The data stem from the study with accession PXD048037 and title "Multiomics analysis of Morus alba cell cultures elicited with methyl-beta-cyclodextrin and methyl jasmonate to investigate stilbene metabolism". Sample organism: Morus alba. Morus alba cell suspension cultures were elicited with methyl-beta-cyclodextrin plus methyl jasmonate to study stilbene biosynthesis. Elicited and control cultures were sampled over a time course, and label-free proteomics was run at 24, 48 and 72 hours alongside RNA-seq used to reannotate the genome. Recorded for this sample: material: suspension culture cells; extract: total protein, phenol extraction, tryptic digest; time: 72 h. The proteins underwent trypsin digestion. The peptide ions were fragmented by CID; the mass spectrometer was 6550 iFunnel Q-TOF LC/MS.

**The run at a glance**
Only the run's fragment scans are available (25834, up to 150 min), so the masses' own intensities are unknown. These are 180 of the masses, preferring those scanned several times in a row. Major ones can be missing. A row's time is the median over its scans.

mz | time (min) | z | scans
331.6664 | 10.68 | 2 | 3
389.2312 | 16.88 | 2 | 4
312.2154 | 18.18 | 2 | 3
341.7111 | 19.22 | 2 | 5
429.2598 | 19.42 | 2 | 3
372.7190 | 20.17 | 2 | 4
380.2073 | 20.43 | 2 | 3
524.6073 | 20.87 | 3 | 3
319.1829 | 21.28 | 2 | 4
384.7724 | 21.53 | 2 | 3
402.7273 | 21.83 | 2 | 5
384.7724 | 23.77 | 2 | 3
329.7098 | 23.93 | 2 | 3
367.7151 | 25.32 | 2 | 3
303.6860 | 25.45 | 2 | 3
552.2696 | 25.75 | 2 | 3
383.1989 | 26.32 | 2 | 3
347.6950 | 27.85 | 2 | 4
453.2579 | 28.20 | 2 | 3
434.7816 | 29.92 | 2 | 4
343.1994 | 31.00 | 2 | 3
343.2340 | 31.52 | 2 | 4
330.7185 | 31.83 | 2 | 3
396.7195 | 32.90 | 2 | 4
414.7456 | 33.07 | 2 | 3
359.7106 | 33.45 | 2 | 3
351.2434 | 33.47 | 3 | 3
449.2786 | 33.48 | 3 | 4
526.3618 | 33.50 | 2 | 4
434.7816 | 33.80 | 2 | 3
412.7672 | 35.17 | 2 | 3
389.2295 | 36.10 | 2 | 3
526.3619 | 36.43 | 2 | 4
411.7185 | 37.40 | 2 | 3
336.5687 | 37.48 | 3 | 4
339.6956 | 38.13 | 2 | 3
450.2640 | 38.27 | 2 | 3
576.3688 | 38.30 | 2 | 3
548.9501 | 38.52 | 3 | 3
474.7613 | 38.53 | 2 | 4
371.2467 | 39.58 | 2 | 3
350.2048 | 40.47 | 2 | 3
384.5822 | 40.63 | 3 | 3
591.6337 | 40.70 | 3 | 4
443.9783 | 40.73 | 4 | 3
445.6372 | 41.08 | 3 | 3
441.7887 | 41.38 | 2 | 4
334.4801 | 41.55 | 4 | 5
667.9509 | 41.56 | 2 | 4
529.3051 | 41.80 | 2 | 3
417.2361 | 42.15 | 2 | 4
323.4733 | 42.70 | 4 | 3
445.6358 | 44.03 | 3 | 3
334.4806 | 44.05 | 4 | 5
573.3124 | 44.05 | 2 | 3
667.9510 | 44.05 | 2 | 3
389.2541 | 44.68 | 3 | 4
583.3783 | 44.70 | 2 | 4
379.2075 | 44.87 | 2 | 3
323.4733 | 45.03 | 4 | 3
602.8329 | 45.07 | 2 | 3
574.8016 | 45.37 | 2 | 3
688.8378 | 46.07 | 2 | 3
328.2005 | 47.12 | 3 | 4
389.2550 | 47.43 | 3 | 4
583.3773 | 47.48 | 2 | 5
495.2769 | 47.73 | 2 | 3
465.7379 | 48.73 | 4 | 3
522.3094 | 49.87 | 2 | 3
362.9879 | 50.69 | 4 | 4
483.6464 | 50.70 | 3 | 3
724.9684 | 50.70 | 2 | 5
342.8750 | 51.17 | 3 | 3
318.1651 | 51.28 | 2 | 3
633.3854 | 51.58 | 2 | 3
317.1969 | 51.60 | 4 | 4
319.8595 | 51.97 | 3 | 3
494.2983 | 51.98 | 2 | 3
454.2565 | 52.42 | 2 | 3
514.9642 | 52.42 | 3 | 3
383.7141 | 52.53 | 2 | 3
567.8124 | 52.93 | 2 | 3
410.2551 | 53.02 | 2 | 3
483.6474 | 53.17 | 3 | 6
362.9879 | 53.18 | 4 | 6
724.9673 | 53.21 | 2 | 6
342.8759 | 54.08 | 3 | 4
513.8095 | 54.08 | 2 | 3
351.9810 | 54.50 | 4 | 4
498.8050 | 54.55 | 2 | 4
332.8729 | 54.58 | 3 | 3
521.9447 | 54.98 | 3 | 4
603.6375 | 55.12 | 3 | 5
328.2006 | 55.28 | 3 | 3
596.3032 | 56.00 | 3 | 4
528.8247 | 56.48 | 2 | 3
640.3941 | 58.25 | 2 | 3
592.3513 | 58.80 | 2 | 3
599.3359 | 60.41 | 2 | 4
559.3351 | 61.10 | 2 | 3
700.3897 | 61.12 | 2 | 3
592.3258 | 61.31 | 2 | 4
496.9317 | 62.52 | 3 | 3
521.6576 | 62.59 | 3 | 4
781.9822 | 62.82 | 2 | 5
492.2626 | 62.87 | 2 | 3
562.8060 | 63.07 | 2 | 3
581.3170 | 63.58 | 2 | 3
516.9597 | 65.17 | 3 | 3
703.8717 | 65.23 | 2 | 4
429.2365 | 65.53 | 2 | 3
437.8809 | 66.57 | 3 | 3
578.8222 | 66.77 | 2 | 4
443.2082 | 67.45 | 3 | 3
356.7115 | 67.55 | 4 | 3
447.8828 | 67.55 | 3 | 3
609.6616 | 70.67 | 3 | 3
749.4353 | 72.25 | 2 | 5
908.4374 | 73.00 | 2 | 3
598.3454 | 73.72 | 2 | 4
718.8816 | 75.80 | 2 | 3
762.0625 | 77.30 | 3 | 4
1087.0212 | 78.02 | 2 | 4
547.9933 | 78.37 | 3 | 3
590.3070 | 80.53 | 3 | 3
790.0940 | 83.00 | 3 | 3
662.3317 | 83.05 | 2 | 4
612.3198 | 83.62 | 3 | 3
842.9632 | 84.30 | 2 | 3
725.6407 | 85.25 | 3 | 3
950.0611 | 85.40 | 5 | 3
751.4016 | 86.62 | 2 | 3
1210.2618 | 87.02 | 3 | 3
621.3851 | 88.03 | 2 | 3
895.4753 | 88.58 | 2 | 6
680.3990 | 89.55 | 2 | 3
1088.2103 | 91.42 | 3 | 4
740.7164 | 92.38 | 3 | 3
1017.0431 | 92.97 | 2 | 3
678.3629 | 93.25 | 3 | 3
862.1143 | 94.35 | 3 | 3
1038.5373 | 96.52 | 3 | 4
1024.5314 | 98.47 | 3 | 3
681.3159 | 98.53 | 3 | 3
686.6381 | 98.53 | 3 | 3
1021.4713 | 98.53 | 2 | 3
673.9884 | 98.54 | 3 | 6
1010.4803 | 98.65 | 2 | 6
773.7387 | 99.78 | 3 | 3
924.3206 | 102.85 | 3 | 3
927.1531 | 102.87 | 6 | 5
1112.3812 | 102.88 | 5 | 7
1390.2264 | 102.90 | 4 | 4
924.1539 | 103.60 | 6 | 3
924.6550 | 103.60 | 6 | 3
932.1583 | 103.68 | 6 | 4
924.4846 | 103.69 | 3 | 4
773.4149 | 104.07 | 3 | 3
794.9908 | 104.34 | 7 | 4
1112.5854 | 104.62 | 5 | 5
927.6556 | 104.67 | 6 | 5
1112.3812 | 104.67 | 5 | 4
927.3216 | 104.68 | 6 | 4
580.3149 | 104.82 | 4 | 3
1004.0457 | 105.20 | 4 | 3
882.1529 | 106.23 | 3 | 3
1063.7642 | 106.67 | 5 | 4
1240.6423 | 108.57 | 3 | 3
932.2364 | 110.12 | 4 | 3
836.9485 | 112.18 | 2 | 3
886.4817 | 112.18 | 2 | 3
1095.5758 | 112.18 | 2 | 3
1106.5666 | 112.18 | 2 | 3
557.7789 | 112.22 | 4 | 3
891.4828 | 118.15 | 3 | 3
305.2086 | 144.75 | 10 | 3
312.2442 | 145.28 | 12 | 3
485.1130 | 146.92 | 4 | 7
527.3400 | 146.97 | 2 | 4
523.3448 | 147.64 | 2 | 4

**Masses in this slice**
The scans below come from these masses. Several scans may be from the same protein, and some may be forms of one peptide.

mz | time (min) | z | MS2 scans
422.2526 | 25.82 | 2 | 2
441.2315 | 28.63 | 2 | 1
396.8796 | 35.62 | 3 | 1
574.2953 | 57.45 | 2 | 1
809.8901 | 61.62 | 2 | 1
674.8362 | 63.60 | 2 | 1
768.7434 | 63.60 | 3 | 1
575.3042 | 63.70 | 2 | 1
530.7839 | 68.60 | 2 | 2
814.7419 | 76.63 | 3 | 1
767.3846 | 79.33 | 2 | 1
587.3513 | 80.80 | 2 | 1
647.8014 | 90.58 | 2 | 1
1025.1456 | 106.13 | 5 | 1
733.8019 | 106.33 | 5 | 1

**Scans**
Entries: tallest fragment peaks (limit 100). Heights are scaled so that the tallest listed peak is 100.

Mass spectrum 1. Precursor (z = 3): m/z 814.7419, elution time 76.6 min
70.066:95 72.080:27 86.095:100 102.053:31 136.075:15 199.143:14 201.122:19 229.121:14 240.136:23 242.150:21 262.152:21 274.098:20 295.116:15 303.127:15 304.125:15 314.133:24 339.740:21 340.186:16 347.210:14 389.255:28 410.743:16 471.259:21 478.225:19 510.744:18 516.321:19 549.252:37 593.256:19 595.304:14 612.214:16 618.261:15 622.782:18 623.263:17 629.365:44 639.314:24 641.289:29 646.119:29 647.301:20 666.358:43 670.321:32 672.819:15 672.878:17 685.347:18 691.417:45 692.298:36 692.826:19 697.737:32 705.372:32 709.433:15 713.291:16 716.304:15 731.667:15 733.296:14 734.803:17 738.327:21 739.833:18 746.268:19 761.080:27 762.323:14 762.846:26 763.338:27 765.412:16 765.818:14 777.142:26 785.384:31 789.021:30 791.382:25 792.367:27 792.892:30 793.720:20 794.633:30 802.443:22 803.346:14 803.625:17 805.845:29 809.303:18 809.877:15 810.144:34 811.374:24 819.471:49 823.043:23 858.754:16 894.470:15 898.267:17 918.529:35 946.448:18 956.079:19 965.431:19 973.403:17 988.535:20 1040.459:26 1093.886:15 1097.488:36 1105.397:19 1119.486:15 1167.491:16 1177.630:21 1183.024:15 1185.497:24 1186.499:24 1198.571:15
ID: VVGLHMC(+57.02)GEDSPEIVQGFAVAVK (90%)
From: Glutathione reductase (GR, A0A6G8IUB2, Morus alba)
What each peak is: 86.095 [imm L/I]; 70.066 [imm P]; 819.471 [y8]; 691.417 [y7]; 629.365 [y12++]; 918.529 [y9]; 72.080 [imm V]; 762.846 [b14++]; 1186.499 [b11 isotope]; 1185.497 [b11]; 314.133 [int(SPE)]; 802.443 [y8-NH3]; 242.150 [int(AVA)]; 965.431 [b9-H2O]; 516.321 [y10++]; 593.256 [b11++]; 672.878 [y13++]; 1167.491 [b11-H2O]; 340.186 [int(PEI)]; 199.143 [b2]

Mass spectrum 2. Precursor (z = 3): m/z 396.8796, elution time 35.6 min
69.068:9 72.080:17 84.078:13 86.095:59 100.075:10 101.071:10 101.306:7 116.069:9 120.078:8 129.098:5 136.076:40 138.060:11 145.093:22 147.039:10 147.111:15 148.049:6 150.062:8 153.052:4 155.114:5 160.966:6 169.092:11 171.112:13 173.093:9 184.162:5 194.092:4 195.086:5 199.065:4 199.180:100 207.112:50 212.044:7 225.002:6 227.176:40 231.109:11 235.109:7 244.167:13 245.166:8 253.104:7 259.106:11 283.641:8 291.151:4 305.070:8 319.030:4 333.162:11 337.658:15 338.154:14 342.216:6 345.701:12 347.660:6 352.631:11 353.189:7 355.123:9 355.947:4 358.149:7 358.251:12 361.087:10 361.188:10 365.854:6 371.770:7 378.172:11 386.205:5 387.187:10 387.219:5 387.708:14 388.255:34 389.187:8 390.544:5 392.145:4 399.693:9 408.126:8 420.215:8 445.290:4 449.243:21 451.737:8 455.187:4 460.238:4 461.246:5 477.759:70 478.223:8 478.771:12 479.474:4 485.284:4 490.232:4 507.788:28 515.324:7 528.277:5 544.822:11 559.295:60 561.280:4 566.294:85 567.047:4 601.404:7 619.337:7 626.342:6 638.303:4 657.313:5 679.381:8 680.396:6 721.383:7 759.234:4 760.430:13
ID: AYGHC(+57.02)LVAGIK (95%)
From: 60S ribosomal protein L27 (L484_017735, W9SC93, Morus notabilis)
What each peak is: 477.759 [y9++]; 559.295 [y10++]; 86.095 [imm L/I]; 207.112 [a2]; 136.076 [imm Y]; 388.255 [y4]; 72.080 [imm V]; 147.111 [y1]; 244.167 [y5++]; 760.430 [y7]; 235.109 [b2]; 358.149 [int(YGH)]

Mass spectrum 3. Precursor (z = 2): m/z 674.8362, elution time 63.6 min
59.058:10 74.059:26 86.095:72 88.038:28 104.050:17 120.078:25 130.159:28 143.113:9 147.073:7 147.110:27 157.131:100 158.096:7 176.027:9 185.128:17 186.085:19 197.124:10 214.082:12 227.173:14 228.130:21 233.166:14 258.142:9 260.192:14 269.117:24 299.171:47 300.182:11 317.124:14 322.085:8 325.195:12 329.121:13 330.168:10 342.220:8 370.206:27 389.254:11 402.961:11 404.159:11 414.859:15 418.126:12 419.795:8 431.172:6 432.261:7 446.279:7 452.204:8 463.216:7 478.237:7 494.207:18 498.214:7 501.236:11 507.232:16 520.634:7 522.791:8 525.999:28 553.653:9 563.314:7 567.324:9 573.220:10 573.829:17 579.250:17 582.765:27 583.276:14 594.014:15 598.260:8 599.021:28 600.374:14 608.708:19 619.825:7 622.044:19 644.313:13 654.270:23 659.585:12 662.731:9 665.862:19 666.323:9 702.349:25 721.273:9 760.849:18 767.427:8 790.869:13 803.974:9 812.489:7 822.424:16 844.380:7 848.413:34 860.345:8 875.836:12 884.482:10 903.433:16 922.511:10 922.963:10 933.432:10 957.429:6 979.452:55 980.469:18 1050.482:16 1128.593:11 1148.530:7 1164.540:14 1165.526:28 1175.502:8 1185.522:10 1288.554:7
ID: ALNAMNLDMDIK (90%)
From: 3-hydroxyisobutyryl-CoA hydrolase (L484_020850, W9QGV5, Morus notabilis)
What each peak is: 157.131 [a2]; 86.095 [imm L/I]; 979.452 [y8]; 299.171 [b3]; 848.413 [y7]; 88.038 [imm D]; 582.765 [y10++]; 370.206 [b4]; 147.110 [y1]; 104.050 [imm M]; 185.128 [b2]; 1050.482 [y9]; 317.124 [int(NAM)]; 260.192 [y2]; 1164.540 [y10]; 501.236 [b5]; 1185.522 [b11-NH3]; 666.323 [precursor-NH3++]; 598.260 [b6-NH3]; 957.429 [b9-NH3]

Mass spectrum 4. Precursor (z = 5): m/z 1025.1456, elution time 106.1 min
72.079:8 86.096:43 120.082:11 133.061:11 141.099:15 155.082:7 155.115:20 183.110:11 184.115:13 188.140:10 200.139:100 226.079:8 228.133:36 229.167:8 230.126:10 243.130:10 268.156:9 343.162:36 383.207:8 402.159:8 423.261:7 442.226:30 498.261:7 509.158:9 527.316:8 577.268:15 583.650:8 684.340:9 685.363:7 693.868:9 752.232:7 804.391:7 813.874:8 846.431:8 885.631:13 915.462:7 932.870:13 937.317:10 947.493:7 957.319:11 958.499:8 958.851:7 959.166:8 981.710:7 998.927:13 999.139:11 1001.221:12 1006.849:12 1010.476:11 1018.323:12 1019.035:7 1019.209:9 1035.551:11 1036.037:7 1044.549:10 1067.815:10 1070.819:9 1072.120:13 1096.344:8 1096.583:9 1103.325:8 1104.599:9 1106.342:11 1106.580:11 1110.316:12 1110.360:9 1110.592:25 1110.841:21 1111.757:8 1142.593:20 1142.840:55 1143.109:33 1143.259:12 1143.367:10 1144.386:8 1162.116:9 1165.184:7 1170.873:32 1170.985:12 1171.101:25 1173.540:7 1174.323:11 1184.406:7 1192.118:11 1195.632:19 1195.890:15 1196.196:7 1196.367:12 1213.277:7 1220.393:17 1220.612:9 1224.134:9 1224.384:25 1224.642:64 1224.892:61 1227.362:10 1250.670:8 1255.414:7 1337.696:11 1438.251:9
ID: no confident match

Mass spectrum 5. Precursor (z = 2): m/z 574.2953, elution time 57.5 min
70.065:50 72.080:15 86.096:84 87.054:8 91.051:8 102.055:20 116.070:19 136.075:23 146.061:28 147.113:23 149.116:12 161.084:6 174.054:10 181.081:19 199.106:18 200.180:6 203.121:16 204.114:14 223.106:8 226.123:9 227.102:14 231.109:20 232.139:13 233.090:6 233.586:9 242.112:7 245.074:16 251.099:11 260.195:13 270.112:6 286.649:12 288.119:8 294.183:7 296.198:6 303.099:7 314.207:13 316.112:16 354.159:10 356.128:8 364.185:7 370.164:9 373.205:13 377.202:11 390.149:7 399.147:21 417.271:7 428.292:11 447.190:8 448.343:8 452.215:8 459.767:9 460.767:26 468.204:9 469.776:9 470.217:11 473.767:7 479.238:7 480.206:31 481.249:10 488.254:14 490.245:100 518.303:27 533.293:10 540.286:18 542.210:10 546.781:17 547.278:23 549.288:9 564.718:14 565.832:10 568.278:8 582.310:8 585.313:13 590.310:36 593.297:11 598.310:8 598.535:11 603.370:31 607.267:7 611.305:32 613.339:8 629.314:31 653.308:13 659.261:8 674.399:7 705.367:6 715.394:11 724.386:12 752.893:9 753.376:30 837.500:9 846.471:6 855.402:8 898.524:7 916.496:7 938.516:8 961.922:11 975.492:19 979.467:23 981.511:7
ID: none found

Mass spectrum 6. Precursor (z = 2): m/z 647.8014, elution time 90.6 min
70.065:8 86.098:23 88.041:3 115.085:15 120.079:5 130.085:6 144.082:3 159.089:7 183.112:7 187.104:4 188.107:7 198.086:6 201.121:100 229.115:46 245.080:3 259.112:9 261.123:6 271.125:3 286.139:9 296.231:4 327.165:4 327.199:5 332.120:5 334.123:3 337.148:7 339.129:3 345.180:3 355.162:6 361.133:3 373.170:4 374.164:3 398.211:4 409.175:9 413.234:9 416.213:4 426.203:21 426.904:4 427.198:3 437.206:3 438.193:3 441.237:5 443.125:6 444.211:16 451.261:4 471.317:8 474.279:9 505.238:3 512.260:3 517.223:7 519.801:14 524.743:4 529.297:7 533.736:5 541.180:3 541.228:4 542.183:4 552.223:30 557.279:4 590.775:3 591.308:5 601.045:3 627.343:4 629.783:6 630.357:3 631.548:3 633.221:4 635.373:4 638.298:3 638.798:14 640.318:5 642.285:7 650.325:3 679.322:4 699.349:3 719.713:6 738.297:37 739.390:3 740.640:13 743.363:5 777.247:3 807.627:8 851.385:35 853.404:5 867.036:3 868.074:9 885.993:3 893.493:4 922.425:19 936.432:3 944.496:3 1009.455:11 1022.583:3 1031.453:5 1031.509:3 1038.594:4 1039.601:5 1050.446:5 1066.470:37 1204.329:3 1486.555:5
ID: DLGSALWDMMR (99%)
From: Late embryogenesis abundant protein Lea14-A (L484_020339, W9RF40, Morus notabilis)
What each peak is: 201.121 [a2]; 229.115 [b2]; 1066.470 [y9]; 738.297 [y5]; 851.385 [y6]; 552.223 [y4]; 86.098 [imm L/I]; 426.203 [y6++]; 922.425 [y7]; 444.211 [b5]; 638.798 [precursor-H2O++]; 1009.455 [y8]; 286.139 [b3]; 159.089 [imm W]; 355.162 [b4-H2O]; 743.363 [b7]; 533.736 [y9++]; 373.170 [b4]; 416.213 [a5]; 524.743 [y9-H2O++]; 88.041 [a1]; 505.238 [y8++]; 437.206 [y3]

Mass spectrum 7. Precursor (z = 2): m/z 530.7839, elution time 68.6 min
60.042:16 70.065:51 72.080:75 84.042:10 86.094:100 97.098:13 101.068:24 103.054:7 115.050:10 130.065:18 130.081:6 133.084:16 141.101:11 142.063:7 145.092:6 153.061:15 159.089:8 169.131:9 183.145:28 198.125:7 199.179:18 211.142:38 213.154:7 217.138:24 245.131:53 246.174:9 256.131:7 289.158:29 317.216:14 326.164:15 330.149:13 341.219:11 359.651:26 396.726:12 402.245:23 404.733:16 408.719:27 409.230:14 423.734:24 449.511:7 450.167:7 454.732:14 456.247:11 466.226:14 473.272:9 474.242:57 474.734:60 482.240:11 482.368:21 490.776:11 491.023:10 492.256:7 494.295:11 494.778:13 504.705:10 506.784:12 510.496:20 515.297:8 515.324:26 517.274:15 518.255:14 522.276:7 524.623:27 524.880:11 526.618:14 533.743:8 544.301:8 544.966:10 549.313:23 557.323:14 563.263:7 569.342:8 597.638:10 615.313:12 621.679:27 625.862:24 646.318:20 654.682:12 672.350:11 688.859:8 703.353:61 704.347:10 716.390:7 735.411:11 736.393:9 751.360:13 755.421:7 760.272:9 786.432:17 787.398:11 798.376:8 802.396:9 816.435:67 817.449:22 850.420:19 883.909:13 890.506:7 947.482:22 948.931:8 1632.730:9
ID: LMIWDLNR (99%)
From: WD-40 repeat-containing protein MSI3 (L484_008382, W9RXI4, Morus notabilis)
What each peak is: 86.094 [imm L/I]; 816.435 [y6]; 703.353 [y5]; 474.242 [y7++]; 245.131 [b2]; 289.158 [y2]; 408.719 [y6++]; 217.138 [a2]; 402.245 [y3]; 947.482 [y7]; 517.274 [y4]; 544.301 [b4]; 159.089 [imm W]; 522.276 [precursor-NH3++]

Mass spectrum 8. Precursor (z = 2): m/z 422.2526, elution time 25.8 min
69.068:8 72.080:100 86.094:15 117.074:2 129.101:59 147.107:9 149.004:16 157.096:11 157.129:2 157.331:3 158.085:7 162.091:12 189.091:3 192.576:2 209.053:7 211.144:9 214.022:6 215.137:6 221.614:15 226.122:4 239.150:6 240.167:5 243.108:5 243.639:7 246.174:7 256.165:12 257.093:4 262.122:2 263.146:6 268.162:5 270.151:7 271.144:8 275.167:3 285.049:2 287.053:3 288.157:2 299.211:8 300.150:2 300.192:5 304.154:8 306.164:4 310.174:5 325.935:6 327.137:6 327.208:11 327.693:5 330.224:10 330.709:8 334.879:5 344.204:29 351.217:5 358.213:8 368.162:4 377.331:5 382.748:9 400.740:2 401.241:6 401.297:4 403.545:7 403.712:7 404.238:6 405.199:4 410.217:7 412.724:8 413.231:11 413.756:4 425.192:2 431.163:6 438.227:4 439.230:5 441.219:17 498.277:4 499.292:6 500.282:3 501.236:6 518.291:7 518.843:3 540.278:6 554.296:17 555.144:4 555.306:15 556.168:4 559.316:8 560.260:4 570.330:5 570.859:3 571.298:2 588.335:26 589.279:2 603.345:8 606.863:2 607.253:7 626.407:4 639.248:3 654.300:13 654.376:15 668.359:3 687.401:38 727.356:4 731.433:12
ID: GVVAEIQK (65%)
From: 3-hydroxyisobutyryl-CoA hydrolase (L484_020850, W9QGV5, Morus notabilis), if the peptide is right
What each peak is: 72.080 [imm V]; 129.101 [a2]; 687.401 [y6]; 344.204 [y6++]; 588.335 [y5]; 86.094 [imm L/I]; 256.165 [b3]; 157.096 [b2]; 327.208 [b4]; 499.292 [y4-H2O]; 570.330 [y5-H2O]; 438.227 [b5-H2O]; 275.167 [y2]; 571.298 [y5-NH3]

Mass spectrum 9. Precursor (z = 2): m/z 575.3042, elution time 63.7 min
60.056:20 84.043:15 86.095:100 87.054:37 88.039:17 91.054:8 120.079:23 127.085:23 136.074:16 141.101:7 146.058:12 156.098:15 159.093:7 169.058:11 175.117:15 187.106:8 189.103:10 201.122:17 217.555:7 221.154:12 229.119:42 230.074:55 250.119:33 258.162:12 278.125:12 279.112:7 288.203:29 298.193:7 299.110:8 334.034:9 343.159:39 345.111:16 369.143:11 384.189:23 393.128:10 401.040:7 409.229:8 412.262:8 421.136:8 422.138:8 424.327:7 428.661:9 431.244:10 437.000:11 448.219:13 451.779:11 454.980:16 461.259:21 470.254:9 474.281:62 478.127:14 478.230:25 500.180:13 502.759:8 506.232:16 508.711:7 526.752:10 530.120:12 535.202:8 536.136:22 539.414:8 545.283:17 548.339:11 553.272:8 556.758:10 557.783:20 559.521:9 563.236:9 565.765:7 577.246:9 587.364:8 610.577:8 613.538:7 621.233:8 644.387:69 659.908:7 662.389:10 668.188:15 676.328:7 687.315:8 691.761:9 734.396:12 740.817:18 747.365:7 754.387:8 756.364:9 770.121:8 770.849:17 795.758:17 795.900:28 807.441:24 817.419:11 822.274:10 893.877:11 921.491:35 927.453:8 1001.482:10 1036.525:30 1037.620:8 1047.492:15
ID: IDNYGIWLR (99%)
From: 60S ribosomal protein L18a (L484_009910, W9QC04, Morus notabilis)
What each peak is: 86.095 [imm L/I]; 644.387 [y5]; 474.281 [y3]; 229.119 [b2]; 343.159 [b3]; 87.054 [imm N]; 921.491 [y7]; 1036.525 [y8]; 288.203 [y2]; 478.230 [a4]; 807.441 [y6]; 461.259 [y7++]; 201.122 [a2]; 88.039 [imm D]; 506.232 [b4]; 136.074 [imm Y]; 175.117 [y1]; 448.219 [int(NYGI)]; 563.236 [b5]; 587.364 [y4]; 676.328 [b6]; 159.093 [imm W]

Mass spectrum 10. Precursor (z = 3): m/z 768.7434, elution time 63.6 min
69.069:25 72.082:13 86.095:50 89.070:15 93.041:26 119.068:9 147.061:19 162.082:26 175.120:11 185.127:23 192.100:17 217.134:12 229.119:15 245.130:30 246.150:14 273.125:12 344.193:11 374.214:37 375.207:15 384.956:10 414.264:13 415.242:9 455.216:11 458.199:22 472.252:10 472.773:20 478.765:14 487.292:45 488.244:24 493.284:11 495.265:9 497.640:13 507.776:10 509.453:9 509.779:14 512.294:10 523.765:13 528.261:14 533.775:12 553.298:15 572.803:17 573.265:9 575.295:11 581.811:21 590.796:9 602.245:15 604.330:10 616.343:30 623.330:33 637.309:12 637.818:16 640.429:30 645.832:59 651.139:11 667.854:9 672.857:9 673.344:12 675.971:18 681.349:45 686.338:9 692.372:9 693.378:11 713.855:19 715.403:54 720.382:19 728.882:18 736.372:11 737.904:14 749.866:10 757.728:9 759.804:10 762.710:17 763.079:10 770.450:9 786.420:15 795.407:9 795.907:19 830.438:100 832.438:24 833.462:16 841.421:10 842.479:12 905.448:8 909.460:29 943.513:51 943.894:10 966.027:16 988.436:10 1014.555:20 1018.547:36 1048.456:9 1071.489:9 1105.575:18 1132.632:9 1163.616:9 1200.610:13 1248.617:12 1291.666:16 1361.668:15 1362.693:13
ID: IMIHQPLGGASGQAIDVEIQAR (99%)
From: ATP-dependent Clp protease proteolytic subunit (L484_025970, W9RI69, Morus notabilis)
What each peak is: 830.438 [y7]; 645.832 [b13++]; 715.403 [y6]; 943.513 [y8]; 86.095 [imm L/I]; 681.349 [b14++]; 487.292 [y4]; 374.214 [y3]; 1018.547 [b10]; 623.330 [b5]; 616.343 [y5]; 245.130 [b2]; 909.460 [b18++]; 832.438 [y17-H2O++]; 185.127 [int(AI)]; 581.811 [b12++]; 1014.555 [y9]; 720.382 [b6]; 728.882 [b15-H2O++]; 1105.575 [b11]; 572.803 [b12-H2O++]; 833.462 [b7]; 229.119 [int(ID)]; 1361.668 [b14]; 553.298 [b11++]; 509.779 [b10++]; 737.904 [b15++]; 72.082 [imm V]; 217.134 [a2]; 637.309 [b13-NH3++]; 736.372 [y15++]; 175.120 [y1]; 507.776 [y9++]; 763.079 [precursor-NH3+++]; 795.407 [b16++]; 495.265 [b4]

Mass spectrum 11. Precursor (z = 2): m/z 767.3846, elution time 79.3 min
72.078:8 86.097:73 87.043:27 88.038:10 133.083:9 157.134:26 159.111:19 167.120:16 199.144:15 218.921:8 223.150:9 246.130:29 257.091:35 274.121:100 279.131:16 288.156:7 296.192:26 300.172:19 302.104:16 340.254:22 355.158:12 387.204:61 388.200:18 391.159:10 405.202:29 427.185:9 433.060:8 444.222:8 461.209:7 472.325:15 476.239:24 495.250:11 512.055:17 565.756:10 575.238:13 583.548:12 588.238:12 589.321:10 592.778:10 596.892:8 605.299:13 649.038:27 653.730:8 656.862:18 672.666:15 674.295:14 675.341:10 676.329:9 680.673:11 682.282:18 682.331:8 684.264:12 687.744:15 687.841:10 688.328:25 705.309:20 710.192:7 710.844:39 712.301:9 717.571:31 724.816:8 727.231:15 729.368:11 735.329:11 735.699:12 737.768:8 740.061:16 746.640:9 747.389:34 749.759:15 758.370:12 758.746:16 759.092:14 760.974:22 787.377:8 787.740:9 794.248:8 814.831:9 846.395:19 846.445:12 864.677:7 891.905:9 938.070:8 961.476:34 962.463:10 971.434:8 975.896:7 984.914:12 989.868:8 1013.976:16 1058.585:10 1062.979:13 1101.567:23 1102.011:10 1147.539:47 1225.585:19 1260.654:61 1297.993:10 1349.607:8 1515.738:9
ID: IC(+57.02)LWDVSALAEEK (99%)
From: WD-40 repeat-containing protein MSI3 (L484_008382, W9RXI4, Morus notabilis)
What each peak is: 274.121 [b2]; 86.097 [imm L/I]; 1260.654 [y11]; 387.204 [b3]; 710.844 [y12++]; 747.389 [y7]; 961.476 [y9]; 246.130 [a2]; 405.202 [y3]; 476.239 [y4]; 846.445 [y8]; 758.370 [precursor-H2O++]; 729.368 [y7-H2O]; 589.321 [y5]; 787.377 [b6]; 72.078 [imm V]

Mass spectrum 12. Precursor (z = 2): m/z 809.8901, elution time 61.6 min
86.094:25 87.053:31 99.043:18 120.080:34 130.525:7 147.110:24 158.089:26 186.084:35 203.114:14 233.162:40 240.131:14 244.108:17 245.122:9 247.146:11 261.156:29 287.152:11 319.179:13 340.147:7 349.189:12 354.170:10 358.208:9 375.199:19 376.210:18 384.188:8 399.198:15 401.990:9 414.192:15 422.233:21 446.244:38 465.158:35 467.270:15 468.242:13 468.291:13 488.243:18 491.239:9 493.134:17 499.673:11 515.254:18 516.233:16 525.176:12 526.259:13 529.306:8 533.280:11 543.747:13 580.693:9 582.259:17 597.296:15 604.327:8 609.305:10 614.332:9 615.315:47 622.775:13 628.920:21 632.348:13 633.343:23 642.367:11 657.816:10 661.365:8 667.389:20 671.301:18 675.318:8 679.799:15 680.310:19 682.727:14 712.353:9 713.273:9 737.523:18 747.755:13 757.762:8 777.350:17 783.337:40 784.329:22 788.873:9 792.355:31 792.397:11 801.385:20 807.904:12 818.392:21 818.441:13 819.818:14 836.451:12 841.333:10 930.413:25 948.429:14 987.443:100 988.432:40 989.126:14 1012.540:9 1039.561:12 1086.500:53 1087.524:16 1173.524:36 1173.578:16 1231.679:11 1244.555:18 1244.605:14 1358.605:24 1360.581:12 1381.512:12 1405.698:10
ID: FLNASVGFGGSC(+57.02)FQK (99%)
From: UDP-glucose 6-dehydrogenase (L484_021004, W9R4P1, Morus notabilis)
What each peak is: 987.443 [y9]; 1086.500 [y10]; 615.315 [b6-NH3]; 233.162 [a2]; 783.337 [y7]; 446.244 [b4]; 1173.524 [y11]; 120.080 [imm F]; 261.156 [b2]; 86.094 [imm L/I]; 930.413 [y8]; 147.110 [y1]; 1358.605 [y13]; 422.233 [y3]; 801.385 [precursor-NH3++]; 375.199 [b3]; 671.301 [y13-NH3++]; 1244.555 [y12]; 515.254 [b5-H2O]; 582.259 [y4]; 516.233 [b5-NH3]; 679.799 [y13++]; 622.775 [y12++]; 632.348 [b6]; 543.747 [y10++]; 533.280 [b5]; 614.332 [b6-H2O]

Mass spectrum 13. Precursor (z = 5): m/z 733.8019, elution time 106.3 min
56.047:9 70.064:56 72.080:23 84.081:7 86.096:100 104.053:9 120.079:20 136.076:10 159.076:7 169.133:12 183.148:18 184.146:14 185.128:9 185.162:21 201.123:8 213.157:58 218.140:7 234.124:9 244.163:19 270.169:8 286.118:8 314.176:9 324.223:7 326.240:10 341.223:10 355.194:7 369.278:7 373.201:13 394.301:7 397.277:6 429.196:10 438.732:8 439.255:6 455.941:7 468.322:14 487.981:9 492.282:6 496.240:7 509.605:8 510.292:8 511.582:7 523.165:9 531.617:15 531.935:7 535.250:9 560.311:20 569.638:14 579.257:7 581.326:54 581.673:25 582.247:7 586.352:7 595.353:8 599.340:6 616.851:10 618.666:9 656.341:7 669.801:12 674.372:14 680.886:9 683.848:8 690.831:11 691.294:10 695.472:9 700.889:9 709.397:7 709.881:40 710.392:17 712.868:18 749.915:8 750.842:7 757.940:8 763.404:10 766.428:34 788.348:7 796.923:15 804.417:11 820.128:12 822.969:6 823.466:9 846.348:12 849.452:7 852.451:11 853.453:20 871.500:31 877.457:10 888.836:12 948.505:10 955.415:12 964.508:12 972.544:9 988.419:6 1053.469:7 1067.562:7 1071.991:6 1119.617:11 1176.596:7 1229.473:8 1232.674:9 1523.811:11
ID: IVLAAYGVEHEELVSIAEPLLADLPAVPRPEEPK (99%)
From: Complex III subunit II (L484_005495, W9QJ01, Morus notabilis)
What each peak is: 86.096 [imm L/I]; 213.157 [b2]; 70.064 [imm P]; 581.326 [y16+++]; 709.881 [y13++]; 766.428 [y14++]; 871.500 [y16++]; 72.080 [imm V]; 185.162 [a2]; 853.453 [b16-H2O++]; 560.311 [y10++]; 244.163 [y2]; 712.868 [b13++]; 796.923 [b15-H2O++]; 674.372 [y12++]; 468.322 [b5]; 373.201 [y3]; 1523.811 [b14]; 1119.617 [y10]; 852.451 [y7]; 136.076 [imm Y]; 616.851 [y11++]; 326.240 [b3]; 185.128 [int(LA)]; 1232.674 [y11]; 700.889 [y13-H2O++]; 823.466 [y15++ isotope]; 201.123 [int(SI)]; 510.292 [int(PLLAD)]; 1067.562 [b20++]; 656.341 [b12++]; 84.081 [imm K-NH3]; 355.194 [y3-H2O]; 822.969 [y15++]; 397.277 [b4]

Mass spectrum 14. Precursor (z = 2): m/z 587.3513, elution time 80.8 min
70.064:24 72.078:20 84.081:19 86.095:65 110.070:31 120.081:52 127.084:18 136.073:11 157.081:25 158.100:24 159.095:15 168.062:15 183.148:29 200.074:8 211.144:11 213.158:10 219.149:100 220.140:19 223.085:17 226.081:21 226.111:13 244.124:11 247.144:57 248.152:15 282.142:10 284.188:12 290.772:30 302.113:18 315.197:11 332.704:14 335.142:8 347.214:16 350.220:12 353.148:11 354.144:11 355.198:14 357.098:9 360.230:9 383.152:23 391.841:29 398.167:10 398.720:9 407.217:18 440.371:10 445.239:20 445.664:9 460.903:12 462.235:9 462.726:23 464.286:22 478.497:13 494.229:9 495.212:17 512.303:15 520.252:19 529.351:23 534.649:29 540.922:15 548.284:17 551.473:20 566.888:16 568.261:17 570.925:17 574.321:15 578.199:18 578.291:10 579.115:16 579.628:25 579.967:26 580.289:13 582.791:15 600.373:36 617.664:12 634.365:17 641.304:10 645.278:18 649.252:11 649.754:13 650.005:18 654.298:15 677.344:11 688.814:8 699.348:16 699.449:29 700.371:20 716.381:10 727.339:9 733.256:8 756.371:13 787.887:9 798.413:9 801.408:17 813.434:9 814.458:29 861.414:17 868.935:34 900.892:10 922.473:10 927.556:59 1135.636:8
ID: FVLDVALLQR (98%)
From: Pentatricopeptide repeat-containing protein (L484_026026, W9RFU4, Morus notabilis)
What each peak is: 219.149 [a2]; 86.095 [imm L/I]; 927.556 [y8]; 247.144 [b2]; 120.081 [imm F]; 600.373 [y5]; 699.449 [y6]; 529.351 [y4]; 464.286 [y8++]; 72.078 [imm V]; 574.321 [b5]; 360.230 [b3]

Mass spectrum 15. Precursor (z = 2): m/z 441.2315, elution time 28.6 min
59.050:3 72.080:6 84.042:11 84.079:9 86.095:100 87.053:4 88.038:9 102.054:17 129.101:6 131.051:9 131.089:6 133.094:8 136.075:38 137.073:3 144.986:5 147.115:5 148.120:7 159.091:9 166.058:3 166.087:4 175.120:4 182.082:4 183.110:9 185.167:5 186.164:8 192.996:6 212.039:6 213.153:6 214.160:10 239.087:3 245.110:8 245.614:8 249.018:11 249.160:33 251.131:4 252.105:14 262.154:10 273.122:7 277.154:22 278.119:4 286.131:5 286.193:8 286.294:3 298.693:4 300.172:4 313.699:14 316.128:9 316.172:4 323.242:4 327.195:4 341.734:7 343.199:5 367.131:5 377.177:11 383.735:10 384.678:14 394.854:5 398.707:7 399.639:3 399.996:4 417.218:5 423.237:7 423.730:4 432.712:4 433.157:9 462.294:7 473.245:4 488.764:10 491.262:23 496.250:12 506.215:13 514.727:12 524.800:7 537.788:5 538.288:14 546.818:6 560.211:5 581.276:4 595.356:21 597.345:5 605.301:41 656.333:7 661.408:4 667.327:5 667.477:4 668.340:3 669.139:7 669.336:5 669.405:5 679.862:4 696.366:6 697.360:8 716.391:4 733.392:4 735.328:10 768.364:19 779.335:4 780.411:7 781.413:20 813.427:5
ID: none found

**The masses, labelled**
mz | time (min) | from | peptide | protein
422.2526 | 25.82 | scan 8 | GVVAEIQK (uncertain) | 3-hydroxyisobutyryl-CoA hydrolase (W9QGV5), if the peptide is right
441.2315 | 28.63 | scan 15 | unlabelled | -
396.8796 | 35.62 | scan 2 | AYGHC(+57.02)LVAGIK | 60S ribosomal protein L27 (W9SC93)
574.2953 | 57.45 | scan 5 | unlabelled | -
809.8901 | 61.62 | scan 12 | FLNASVGFGGSC(+57.02)FQK | UDP-glucose 6-dehydrogenase (W9R4P1)
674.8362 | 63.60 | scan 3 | ALNAMNLDMDIK | 3-hydroxyisobutyryl-CoA hydrolase (W9QGV5)
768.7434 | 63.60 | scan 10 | IMIHQPLGGASGQAIDVEIQAR | ATP-dependent Clp protease proteolytic subunit (W9RI69)
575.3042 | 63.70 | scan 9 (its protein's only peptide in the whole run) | IDNYGIWLR | 60S ribosomal protein L18a (W9QC04) (rests on one peptide)
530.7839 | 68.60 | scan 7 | LMIWDLNR | WD-40 repeat-containing protein MSI3 (W9RXI4)
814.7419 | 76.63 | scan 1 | VVGLHMC(+57.02)GEDSPEIVQGFAVAVK | Glutathione reductase (A0A6G8IUB2)
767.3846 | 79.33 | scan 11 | IC(+57.02)LWDVSALAEEK | WD-40 repeat-containing protein MSI3 (W9RXI4)
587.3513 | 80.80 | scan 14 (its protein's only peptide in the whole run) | FVLDVALLQR | Pentatricopeptide repeat-containing protein (W9RFU4) (rests on one peptide)
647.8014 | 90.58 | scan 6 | DLGSALWDMMR | Late embryogenesis abundant protein Lea14-A (W9RF40)
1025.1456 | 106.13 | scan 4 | unlabelled | -
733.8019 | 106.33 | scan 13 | IVLAAYGVEHEELVSIAEPLLADLPAVPRPEEPK | Complex III subunit II (W9QJ01)

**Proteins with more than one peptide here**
- Scans 7 and 11: 2 peptides of WD-40 repeat-containing protein MSI3 (L484_008382, W9RXI4, Morus notabilis). These scans cover residues 189-201 and 325-332 of its 403 residues.